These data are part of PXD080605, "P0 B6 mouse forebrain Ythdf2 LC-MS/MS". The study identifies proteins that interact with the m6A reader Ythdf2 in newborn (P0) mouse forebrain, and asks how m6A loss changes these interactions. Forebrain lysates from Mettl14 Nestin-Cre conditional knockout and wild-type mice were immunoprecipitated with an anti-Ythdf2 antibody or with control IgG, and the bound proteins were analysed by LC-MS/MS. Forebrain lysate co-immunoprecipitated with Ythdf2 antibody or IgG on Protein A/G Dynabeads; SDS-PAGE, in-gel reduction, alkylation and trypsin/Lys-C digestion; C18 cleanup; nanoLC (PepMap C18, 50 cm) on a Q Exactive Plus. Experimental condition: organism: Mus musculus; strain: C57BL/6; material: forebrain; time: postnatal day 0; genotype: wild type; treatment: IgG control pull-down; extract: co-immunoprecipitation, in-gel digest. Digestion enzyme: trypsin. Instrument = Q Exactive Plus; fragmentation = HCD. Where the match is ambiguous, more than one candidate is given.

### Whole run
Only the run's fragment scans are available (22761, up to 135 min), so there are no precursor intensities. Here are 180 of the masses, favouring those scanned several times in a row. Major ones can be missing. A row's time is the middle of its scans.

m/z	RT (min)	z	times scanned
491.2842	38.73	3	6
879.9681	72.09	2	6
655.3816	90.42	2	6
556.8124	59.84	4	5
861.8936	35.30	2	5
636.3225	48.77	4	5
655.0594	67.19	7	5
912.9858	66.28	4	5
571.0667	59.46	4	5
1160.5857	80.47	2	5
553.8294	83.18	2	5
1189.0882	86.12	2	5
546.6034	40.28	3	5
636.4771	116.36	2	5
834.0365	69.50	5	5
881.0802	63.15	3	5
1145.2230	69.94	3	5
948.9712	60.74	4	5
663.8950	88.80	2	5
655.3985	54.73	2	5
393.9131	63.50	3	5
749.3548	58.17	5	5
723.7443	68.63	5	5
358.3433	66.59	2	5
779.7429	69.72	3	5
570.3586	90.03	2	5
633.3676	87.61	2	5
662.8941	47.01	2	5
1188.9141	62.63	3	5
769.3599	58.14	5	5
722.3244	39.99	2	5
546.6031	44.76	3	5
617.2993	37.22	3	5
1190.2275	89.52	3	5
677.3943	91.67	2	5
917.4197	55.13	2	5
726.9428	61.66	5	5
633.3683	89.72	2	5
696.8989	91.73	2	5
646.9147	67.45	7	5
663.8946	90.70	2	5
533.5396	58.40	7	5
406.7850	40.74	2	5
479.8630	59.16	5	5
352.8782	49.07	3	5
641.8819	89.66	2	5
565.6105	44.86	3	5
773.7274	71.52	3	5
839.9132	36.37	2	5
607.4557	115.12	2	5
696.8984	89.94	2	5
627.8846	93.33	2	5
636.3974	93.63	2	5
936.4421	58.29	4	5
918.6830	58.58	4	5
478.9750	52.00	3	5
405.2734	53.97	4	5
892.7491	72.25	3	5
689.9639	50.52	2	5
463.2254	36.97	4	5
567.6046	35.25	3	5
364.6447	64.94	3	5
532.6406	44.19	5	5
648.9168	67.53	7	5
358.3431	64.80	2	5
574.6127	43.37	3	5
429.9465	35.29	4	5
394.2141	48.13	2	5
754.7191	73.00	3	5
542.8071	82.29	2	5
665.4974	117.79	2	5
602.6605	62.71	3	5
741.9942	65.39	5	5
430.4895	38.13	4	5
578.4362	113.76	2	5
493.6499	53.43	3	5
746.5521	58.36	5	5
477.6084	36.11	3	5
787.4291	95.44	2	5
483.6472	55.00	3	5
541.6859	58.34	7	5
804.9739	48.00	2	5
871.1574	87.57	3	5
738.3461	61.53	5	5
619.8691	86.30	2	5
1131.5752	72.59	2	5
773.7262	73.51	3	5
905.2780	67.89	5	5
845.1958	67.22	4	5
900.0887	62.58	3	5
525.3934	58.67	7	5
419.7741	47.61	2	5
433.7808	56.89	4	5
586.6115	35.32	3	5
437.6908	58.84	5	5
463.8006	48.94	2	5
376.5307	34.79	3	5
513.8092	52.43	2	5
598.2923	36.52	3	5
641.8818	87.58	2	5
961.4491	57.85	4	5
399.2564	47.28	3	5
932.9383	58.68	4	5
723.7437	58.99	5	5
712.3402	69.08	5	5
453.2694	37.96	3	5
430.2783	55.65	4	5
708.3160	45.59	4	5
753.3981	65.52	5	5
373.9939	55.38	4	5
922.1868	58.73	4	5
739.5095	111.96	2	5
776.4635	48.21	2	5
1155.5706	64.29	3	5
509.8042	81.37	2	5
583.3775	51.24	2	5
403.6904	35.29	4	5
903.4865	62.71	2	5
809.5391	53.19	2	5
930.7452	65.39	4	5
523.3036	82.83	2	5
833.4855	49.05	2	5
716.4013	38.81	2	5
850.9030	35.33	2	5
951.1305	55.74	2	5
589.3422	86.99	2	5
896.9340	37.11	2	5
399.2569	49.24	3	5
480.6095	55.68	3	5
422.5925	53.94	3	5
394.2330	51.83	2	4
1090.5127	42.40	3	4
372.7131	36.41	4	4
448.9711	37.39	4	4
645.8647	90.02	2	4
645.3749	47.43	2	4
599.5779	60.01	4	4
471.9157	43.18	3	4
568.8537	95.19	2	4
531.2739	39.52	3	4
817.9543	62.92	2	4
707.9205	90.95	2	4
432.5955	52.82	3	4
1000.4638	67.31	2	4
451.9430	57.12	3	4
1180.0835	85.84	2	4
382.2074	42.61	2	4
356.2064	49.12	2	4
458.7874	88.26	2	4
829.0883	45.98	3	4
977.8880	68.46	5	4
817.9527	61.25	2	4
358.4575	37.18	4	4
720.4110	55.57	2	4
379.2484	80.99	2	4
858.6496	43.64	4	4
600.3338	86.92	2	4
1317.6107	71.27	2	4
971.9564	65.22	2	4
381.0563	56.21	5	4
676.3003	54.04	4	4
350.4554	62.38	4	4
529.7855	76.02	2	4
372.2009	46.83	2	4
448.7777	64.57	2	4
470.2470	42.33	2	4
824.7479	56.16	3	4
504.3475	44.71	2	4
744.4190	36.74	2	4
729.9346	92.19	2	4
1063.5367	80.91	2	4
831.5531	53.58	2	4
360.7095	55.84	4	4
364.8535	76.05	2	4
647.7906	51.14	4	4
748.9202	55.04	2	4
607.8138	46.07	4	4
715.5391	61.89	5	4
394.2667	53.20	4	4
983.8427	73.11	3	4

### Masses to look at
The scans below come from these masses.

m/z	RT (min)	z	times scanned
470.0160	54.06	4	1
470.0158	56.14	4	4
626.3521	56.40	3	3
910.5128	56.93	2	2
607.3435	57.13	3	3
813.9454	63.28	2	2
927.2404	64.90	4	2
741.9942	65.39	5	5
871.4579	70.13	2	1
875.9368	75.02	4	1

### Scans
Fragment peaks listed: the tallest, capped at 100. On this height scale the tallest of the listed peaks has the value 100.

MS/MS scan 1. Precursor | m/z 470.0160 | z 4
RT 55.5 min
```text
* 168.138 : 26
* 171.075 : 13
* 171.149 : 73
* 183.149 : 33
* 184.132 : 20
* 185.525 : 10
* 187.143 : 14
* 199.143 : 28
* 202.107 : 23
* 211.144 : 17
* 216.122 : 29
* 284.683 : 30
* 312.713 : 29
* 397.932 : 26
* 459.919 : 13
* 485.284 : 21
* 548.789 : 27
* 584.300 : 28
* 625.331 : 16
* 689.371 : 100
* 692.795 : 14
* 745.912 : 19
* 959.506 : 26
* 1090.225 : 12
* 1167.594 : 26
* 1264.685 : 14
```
Fragment matches:
mz,ion
959.506,y7
548.789,y8²⁺
1167.594,y9
584.300,y9²⁺
689.371,y11²⁺
459.919,y11³⁺
745.912,y12²⁺
199.143,b2
171.149,a2
183.149,internal-LP-CO
211.144,internal-LP
Peptide matches:
- VVSTLPIAHQD(+57.02)WLRGK [30%]
- VVSTLPIAH(+57.02)QDWLRGK [5%]
The fragments leave the site open.

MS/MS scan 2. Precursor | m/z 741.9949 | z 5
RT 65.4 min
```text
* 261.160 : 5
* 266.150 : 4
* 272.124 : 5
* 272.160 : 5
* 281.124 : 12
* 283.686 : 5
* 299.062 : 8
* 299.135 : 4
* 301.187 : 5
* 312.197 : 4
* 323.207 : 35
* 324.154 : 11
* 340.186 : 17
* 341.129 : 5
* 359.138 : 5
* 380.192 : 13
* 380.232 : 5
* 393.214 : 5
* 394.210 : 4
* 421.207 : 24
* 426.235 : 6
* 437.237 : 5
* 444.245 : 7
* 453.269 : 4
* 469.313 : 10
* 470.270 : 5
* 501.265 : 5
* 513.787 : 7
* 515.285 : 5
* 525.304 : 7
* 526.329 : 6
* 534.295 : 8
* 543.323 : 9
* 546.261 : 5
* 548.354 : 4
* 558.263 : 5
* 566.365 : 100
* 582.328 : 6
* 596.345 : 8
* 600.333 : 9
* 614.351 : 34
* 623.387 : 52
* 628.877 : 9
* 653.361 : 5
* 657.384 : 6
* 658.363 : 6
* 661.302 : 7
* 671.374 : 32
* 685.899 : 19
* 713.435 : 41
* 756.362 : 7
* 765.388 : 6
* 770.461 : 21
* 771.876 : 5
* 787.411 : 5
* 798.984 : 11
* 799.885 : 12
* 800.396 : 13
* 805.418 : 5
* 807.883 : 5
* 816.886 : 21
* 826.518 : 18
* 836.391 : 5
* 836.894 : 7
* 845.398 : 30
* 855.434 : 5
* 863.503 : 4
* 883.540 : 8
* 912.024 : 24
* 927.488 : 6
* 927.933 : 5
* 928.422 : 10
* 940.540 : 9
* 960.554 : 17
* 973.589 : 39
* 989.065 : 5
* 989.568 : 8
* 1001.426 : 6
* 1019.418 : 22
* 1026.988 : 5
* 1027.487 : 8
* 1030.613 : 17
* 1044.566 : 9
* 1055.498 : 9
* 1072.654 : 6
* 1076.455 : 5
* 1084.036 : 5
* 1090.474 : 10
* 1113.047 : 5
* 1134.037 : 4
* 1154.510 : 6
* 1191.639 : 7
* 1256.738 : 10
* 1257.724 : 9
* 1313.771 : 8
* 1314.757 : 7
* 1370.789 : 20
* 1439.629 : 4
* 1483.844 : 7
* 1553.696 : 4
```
Fragment matches:
mz,ion
469.313,y4
566.365,y5
283.686,y5²⁺
713.435,y6
826.518,y7
973.589,y8
1072.654,y9
1256.738,y11
628.877,y11²⁺
1313.771,y12
657.384,y12²⁺
1370.789,y13
685.899,y13²⁺
798.984,y15²⁺
863.503,y16²⁺
912.024,y17²⁺
960.554,y18²⁺
272.124,b2
501.265,b4
600.333,b5
671.374,b6
765.388,b14²⁺
845.398,b15²⁺
1055.498,b19²⁺
582.328,b5-H2O
653.361,b6-H2O
836.391,b15-H2O²⁺
836.894,b15-NH3²⁺
261.160,internal-FI
272.160,internal-TVA
299.135,internal-GGPS
323.207,internal-PPK
324.154,internal-PPE
340.186,internal-PEL
341.129,internal-PTC(+57.02)-H2O
359.138,internal-PTC(+57.02)
421.207,internal-PPPE
437.237,internal-PPEL
453.269,internal-PELL
534.295,internal-PPPEL
661.302,internal-PSTC(+57.02)SK
Peptide matches:
- VD(+57.02)KTVAPSTC(+57.02)SKPTC(+57.02)PPPELLGGPSVFIFPPKPK [30%]
- (+57.02)-VDKTVAPSTC(+57.02)SKPTC(+57.02)PPPELLGGPSVFIFPPKPK [20%]
- VDKTVAPSTC(+57.02)SK(+57.02)PTC(+57.02)PPPELLGGPSVFIFPPKPK [10%]
The fragments leave the site open.

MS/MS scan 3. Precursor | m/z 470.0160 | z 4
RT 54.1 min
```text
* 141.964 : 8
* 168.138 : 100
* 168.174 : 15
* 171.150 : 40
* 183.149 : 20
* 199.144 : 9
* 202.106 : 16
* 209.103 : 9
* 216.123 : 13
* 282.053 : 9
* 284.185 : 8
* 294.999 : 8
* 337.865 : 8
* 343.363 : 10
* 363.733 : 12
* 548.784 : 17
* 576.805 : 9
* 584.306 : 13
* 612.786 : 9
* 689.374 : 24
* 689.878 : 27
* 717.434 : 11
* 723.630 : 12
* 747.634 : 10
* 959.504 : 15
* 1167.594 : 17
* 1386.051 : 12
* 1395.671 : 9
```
Fragment matches:
mz,ion
959.504,y7
548.784,y8²⁺
1167.594,y9
584.306,y9²⁺
689.374,y11²⁺
199.144,b2
171.150,a2
689.878,y11²⁺ 13C
Peptide matches:
- VVSTLPIAHQD(+57.02)WLRGK [30%]

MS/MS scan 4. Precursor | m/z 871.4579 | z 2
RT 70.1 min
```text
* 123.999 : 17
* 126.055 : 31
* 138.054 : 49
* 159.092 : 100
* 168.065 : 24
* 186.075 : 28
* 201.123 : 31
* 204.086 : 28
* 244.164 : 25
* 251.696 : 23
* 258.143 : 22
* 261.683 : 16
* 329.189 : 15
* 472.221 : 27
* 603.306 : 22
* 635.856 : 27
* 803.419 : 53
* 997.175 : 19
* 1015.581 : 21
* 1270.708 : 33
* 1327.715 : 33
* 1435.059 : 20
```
Fragment matches:
mz,ion
244.164,y2
603.306,y6
803.419,y8
1015.581,y10
1270.708,y13
635.856,y13²⁺
1327.715,y14
472.221,b4
201.123,a2
159.092,W immonium
Peptide matches:
- DLWGPGTLVTVSSGQPK [90%]

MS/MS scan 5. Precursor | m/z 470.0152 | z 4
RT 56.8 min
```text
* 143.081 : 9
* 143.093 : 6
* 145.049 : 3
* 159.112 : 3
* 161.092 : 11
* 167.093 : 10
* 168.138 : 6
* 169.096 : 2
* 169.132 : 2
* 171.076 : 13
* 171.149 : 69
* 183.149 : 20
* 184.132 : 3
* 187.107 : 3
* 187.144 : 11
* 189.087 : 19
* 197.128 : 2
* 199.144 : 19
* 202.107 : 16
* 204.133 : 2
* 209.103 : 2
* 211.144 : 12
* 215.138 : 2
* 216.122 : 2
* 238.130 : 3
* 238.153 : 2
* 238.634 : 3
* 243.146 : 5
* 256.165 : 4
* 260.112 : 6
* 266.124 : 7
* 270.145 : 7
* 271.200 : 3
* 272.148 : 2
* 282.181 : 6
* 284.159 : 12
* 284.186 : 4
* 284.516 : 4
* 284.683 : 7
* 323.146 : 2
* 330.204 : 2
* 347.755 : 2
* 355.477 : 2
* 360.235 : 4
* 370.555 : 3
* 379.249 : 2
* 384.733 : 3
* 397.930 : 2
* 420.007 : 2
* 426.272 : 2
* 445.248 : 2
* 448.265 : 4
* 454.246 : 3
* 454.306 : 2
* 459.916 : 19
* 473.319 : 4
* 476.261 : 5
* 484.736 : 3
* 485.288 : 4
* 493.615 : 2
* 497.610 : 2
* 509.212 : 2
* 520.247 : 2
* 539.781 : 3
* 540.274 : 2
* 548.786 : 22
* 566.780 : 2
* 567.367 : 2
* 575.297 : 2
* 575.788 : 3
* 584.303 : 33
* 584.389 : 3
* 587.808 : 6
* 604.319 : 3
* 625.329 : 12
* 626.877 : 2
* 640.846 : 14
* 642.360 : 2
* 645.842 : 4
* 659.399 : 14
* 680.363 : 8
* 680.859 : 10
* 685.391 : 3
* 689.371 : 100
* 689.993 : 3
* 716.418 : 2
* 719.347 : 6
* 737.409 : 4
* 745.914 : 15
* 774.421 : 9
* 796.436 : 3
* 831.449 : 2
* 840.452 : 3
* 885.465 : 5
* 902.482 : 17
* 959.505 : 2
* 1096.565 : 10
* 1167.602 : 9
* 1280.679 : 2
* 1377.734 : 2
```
Fragment matches:
mz,ion
204.133,y2
360.235,y3
473.319,y4
659.399,y5
330.204,y5²⁺
774.421,y6
902.482,y7
1096.565,y8
548.786,y8²⁺
1167.602,y9
584.303,y9²⁺
1280.679,y10
640.846,y10²⁺
1377.734,y11
689.371,y11²⁺
459.916,y11³⁺
745.914,y12²⁺
497.610,y12³⁺
796.436,y13²⁺
445.248,y15⁴⁺
199.144,b2
187.107,y2-NH3
885.465,y7-NH3
539.781,y8-H2O²⁺
540.274,y8-NH3²⁺
575.297,y9-H2O²⁺
575.788,y9-NH3²⁺
680.363,y11-H2O²⁺
680.859,y11-NH3²⁺
737.409,y12-NH3²⁺
831.449,y14-NH3²⁺
171.149,a2
161.092,internal-ST-CO
171.076,internal-ST-H2O
183.149,internal-LP-CO
187.144,internal-TL-CO
189.087,internal-ST
197.128,internal-TL-H2O
211.144,internal-LP
215.138,internal-TL
238.130,internal-AH(+57.02)-CO
266.124,internal-AH(+57.02)
282.181,internal-PIA
323.146,internal-H(+57.02)Q
476.261,internal-PIAH(+57.02)
509.212,internal-AH(+57.02)QD
604.319,internal-PIAH(+57.02)Q
719.347,internal-PIAH(+57.02)QD
Peptide matches:
- VVSTLPIAH(+57.02)QDWLRGK [70%]

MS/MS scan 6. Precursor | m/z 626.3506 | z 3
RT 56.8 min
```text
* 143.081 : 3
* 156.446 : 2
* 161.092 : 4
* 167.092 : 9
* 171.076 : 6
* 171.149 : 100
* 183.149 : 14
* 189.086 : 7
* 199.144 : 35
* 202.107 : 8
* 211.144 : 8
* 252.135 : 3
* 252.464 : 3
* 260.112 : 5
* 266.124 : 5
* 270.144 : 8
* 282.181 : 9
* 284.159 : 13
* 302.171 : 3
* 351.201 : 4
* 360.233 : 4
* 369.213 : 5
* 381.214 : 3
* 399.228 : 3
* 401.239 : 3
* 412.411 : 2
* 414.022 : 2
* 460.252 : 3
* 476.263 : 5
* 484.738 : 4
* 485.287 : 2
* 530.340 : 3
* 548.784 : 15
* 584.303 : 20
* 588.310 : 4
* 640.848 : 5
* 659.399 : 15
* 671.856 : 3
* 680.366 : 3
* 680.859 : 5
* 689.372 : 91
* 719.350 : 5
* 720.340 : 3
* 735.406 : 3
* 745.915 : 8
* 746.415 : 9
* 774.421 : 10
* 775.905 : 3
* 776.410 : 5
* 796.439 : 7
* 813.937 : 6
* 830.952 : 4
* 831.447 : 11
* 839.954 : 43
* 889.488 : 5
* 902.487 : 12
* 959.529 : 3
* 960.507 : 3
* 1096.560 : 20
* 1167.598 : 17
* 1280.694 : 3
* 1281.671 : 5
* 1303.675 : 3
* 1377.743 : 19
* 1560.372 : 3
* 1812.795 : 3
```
Fragment matches:
mz,ion
360.233,y3
659.399,y5
774.421,y6
902.487,y7
1096.560,y8
548.784,y8²⁺
1167.598,y9
584.303,y9²⁺
1280.694,y10
640.848,y10²⁺
1377.743,y11
689.372,y11²⁺
745.915,y12²⁺
796.439,y13²⁺
839.954,y14²⁺
889.488,y15²⁺
199.144,b2
680.366,y11-H2O²⁺
680.859,y11-NH3²⁺
830.952,y14-H2O²⁺
831.447,y14-NH3²⁺
369.213,b4-H2O
171.149,a2
161.092,internal-ST-CO
171.076,internal-ST-H2O
183.149,internal-LP-CO
189.086,internal-ST
211.144,internal-LP
266.124,internal-AH(+57.02)
282.181,internal-PIA
284.159,internal-STL-H2O
302.171,internal-STL
401.239,internal-VSTL
476.263,internal-PIAH(+57.02)
719.350,internal-PIAH(+57.02)QD
746.415,y12²⁺ 13C
Peptide matches:
- VVSTLPIAH(+57.02)QDWLRGK [85%]

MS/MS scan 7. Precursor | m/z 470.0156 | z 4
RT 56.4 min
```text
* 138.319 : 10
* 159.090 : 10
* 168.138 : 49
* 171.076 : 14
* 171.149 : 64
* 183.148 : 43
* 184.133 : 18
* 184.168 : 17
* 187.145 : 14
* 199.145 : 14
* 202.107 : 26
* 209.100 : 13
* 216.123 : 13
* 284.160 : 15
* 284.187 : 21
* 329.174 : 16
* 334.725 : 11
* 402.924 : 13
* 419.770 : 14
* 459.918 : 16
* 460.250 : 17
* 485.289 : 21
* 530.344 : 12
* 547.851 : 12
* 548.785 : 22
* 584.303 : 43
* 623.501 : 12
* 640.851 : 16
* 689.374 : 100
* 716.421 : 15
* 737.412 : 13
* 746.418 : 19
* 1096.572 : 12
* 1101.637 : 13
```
The same neutral mass and time as scan 6, whose b2, y8, y8²⁺, y9²⁺, y10²⁺ and y11²⁺ recur. So this is probably the same peptide, though this scan can't settle it alone.
Fragment matches: nothing assigned
Peptide matches: no reliable match

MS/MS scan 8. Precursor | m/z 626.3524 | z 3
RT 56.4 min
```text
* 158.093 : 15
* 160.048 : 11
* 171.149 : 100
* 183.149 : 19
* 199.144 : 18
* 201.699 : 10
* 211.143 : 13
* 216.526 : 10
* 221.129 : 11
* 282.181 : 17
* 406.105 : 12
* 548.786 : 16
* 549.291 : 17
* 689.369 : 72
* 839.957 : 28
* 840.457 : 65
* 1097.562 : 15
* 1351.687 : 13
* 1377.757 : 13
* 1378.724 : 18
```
Fragment matches:
mz,ion
548.786,y8²⁺
1377.757,y11
689.369,y11²⁺
839.957,y14²⁺
199.144,b2
171.149,a2
183.149,internal-LP-CO
211.143,internal-LP
282.181,internal-PIA
549.291,y8²⁺ 13C
Peptide matches:
- VVSTLPIAH(+57.02)QDWLRGK [20%]
- VVSTLPIAHQD(+57.02)WLRGK [15%]
The fragments leave the site open.

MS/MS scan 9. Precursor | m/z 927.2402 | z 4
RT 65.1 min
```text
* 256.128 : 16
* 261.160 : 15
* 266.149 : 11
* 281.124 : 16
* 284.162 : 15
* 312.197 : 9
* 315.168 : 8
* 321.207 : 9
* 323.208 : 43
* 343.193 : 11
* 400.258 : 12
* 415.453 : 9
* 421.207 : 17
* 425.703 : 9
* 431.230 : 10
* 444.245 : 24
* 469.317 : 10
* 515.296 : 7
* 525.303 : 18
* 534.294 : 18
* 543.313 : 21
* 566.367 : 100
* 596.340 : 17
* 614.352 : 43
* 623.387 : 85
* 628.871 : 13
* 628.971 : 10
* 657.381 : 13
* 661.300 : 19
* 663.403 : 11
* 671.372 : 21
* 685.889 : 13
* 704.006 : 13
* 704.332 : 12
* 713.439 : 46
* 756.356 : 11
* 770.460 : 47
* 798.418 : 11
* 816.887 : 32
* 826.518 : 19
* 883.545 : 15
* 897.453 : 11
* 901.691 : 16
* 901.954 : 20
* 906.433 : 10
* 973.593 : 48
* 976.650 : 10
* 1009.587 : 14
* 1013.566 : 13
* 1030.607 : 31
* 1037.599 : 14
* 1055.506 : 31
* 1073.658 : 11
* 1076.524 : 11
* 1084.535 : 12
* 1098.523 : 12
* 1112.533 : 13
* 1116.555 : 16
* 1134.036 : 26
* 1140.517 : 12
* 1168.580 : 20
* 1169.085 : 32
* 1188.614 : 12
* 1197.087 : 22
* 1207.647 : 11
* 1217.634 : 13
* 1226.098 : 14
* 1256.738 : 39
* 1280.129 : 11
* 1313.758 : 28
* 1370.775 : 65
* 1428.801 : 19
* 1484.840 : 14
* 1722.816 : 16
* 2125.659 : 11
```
Fragment matches:
mz,ion
469.317,y4
566.367,y5
713.439,y6
826.518,y7
973.593,y8
1256.738,y11
628.871,y11²⁺
1313.758,y12
657.381,y12²⁺
1370.775,y13
685.889,y13²⁺
1037.599,y19²⁺
343.193,b3
444.245,b4
543.313,b5
614.352,b6
816.887,b15²⁺
1055.506,b19²⁺
704.006,b19³⁺
1168.580,b21²⁺
1197.087,b22²⁺
1207.647,y22-H2O²⁺
525.303,b5-H2O
596.340,b6-H2O
256.128,internal-APS
261.160,internal-FI
266.149,internal-PSV-H2O
284.162,internal-PSV
323.208,internal-PPK
400.258,internal-KTVA
431.230,internal-PSVF
661.300,internal-PSTC(+57.02)SK
1169.085,b21²⁺ 13C
Peptide matches:
- VDKTVAPSTC(+57.02)SKPTC(+57.02)PPPE(+57.02)LLGGPSVFIFPPKPK [35%]

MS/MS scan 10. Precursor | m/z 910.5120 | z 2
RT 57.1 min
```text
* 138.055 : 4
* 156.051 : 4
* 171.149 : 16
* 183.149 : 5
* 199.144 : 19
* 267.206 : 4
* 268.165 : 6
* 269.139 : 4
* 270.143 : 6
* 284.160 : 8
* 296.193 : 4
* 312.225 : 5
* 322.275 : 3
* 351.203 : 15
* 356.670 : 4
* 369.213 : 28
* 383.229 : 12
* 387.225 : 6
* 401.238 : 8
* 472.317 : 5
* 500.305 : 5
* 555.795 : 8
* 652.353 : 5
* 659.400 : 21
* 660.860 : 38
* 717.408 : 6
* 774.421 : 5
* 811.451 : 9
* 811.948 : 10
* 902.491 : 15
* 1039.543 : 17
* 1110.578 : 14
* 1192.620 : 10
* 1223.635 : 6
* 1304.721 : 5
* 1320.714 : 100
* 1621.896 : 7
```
Relative to scan 6, the neutral mass is about 57.02 Da lighter. Shared peaks include that scan's b2, y5, y6 and y7. Shifted by that mass, divided by the ion's charge: that scan's y8 to 1039.543, y9 to 1110.578, y9²⁺ to 555.795, y11 to 1320.714, y11²⁺ to 660.860.
Fragment matches:
mz,ion
659.400,y5
774.421,y6
902.491,y7
1039.543,y8
1110.578,y9
555.795,y9²⁺
1320.714,y11
660.860,y11²⁺
717.408,y12²⁺
1621.896,y14
811.451,y14²⁺
199.144,b2
387.225,b4
500.305,b5
652.353,y11-NH3²⁺
268.165,b3-H2O
369.213,b4-H2O
171.149,a2
472.317,a5
401.238,internal-VSTL
811.948,y14²⁺ 13C
Peptide matches:
- VVSTLPIAHQDWLRGK [99%]

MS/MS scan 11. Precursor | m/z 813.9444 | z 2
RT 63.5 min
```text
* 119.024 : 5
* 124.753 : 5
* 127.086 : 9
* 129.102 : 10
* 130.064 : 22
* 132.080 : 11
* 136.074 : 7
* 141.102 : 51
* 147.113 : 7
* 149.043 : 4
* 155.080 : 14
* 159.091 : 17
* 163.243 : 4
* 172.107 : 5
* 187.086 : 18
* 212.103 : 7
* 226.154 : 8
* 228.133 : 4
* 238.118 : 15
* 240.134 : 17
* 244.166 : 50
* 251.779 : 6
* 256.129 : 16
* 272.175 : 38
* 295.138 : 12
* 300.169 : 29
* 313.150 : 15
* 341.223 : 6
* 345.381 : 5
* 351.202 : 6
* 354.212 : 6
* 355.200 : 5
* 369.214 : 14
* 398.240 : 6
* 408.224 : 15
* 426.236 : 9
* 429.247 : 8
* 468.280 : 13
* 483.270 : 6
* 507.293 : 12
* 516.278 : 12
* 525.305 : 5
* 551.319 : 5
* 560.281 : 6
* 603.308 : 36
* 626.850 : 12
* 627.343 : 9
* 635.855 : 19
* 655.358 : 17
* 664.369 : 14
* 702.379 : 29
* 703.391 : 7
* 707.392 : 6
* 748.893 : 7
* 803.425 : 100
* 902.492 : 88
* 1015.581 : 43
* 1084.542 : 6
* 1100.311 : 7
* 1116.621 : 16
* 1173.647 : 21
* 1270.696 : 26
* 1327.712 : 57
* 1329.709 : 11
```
Compared with scan 4, this peptide measures about 115.03 Da lighter. The peaks in common include scan 4's y2, y6, y8, y10, y13, y13²⁺ and y14.
Fragment matches:
mz,ion
147.113,y1
244.166,y2
429.247,y4
516.278,y5
603.308,y6
702.379,y7
803.425,y8
902.492,y9
1015.581,y10
1116.621,y11
1173.647,y12
1270.696,y13
635.855,y13²⁺
1327.712,y14
664.369,y14²⁺
300.169,b2
129.102,y1-H2O
226.154,y2-H2O
354.212,y3-H2O
355.200,y3-NH3
626.850,y13-H2O²⁺
627.343,y13-NH3²⁺
655.358,y14-H2O²⁺
748.893,y15-NH3²⁺
707.392,b7-H2O
272.175,a2
127.086,internal-GP-CO
155.080,internal-GP
212.103,internal-GPG
238.118,internal-PGT-H2O
256.129,internal-PGT
313.150,internal-GPGT
369.214,internal-PGTL
468.280,internal-PGTLV
159.091,W immonium
Peptide matches:
- LWGPGTLVTVSSGQPK [99%]

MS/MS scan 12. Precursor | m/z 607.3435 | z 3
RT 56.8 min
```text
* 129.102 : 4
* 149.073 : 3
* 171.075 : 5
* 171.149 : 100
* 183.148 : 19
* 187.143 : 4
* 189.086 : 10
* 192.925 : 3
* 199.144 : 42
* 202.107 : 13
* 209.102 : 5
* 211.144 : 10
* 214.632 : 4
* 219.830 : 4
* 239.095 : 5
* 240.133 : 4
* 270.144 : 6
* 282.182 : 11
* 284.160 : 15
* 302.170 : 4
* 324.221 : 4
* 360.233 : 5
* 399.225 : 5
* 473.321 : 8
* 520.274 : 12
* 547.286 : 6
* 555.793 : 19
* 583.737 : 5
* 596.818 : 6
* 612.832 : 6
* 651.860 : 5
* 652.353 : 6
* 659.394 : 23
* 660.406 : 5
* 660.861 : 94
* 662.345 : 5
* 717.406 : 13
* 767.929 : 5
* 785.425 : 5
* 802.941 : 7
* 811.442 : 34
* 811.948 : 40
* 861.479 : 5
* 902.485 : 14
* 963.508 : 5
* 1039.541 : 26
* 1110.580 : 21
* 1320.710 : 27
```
Same neutral mass as scan 10, at another charge and at about the same time. Shared peaks include scan 10's y7, y8, y9, y9²⁺, y11, y11²⁺, y12²⁺ and y14²⁺.
Fragment matches:
mz,ion
360.233,y3
473.321,y4
659.394,y5
902.485,y7
1039.541,y8
520.274,y8²⁺
1110.580,y9
555.793,y9²⁺
1320.710,y11
660.861,y11²⁺
717.406,y12²⁺
767.929,y13²⁺
811.442,y14²⁺
199.144,b2
129.102,y1-H2O
547.286,y9-NH3²⁺
651.860,y11-H2O²⁺
652.353,y11-NH3²⁺
802.941,y14-NH3²⁺
171.149,a2
171.075,internal-ST-H2O
183.148,internal-LP-CO
189.086,internal-ST
209.102,internal-AH
211.144,internal-LP
282.182,internal-PIA
284.160,internal-STL-H2O
302.170,internal-STL
399.225,internal-STLP
811.948,y14²⁺ 13C
Peptide matches:
- VVSTLPIAHQDWLRGK [99%]

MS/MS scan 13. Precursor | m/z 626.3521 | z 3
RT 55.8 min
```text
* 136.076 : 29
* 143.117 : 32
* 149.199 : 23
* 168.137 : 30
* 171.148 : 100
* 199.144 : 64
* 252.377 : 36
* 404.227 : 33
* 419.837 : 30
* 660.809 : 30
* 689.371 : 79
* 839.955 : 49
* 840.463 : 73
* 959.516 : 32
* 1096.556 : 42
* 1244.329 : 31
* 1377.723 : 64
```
Fragment matches:
mz,ion
959.516,y7
1096.556,y8
1377.723,y11
689.371,y11²⁺
839.955,y14²⁺
199.144,b2
171.148,a2
840.463,y14²⁺ 13C
Peptide matches:
- VVSTLPIAHQD(+57.02)WLRGK [30%]
- VVSTLPIAH(+57.02)QDWLRGK [5%]
The fragments leave the site open.

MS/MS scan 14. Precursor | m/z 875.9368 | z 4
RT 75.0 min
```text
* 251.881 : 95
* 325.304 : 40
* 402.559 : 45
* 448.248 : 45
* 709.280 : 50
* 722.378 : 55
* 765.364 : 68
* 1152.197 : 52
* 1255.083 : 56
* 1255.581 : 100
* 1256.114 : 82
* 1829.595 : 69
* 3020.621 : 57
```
Fragment matches: nothing assigned
Peptide matches: unidentified

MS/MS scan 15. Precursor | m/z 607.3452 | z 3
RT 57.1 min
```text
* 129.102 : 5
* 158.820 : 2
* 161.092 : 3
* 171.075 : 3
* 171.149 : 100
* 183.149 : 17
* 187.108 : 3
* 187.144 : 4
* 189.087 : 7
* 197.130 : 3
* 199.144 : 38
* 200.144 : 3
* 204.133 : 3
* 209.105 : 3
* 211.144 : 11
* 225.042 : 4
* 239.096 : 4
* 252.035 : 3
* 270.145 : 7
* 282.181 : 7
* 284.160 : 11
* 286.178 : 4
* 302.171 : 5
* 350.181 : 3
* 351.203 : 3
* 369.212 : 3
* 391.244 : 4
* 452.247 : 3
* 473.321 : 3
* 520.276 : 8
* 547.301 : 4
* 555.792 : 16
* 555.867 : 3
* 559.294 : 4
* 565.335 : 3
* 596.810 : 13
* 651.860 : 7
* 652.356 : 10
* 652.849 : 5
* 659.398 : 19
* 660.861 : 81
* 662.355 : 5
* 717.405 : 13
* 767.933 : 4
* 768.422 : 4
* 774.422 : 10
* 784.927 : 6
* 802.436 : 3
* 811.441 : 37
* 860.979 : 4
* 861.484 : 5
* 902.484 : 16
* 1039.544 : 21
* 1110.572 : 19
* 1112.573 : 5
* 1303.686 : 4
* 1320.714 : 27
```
The same neutral mass as scan 10, in a different charge state and at about the same time. Shared peaks include scan 10's y7, y8, y9, y9²⁺, y11, y11²⁺, y12²⁺ and y14²⁺.
Fragment matches:
mz,ion
204.133,y2
473.321,y4
659.398,y5
774.422,y6
902.484,y7
1039.544,y8
520.276,y8²⁺
1110.572,y9
555.792,y9²⁺
1320.714,y11
660.861,y11²⁺
717.405,y12²⁺
767.933,y13²⁺
811.441,y14²⁺
860.979,y15²⁺
199.144,b2
286.178,b3
129.102,y1-H2O
187.108,y2-NH3
1303.686,y11-NH3
651.860,y11-H2O²⁺
652.356,y11-NH3²⁺
802.436,y14-H2O²⁺
369.212,b4-H2O
171.149,a2
161.092,internal-ST-CO
171.075,internal-ST-H2O
183.149,internal-LP-CO
189.087,internal-ST
209.105,internal-AH
211.144,internal-LP
282.181,internal-PIA
284.160,internal-STL-H2O
302.171,internal-STL
547.301,internal-PIAHQ
861.484,y15²⁺ 13C
Peptide matches:
- VVSTLPIAHQDWLRGK [99%]

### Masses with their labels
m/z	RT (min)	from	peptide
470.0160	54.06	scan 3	VVSTLPIAHQD(+57.02)WLRGK (only a guess)
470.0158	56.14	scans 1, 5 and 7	VVSTLPIAH(+57.02)QDWLRGK (uncertain)
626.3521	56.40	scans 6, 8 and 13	VVSTLPIAH(+57.02)QDWLRGK
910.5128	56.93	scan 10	VVSTLPIAHQDWLRGK
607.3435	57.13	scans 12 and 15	VVSTLPIAHQDWLRGK
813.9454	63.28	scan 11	LWGPGTLVTVSSGQPK
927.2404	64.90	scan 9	VDKTVAPSTC(+57.02)SKPTC(+57.02)PPPE(+57.02)LLGGPSVFIFPPKPK (only a guess)
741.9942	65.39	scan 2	VD(+57.02)KTVAPSTC(+57.02)SKPTC(+57.02)PPPELLGGPSVFIFPPKPK (only a guess)
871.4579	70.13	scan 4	DLWGPGTLVTVSSGQPK
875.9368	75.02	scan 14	unknown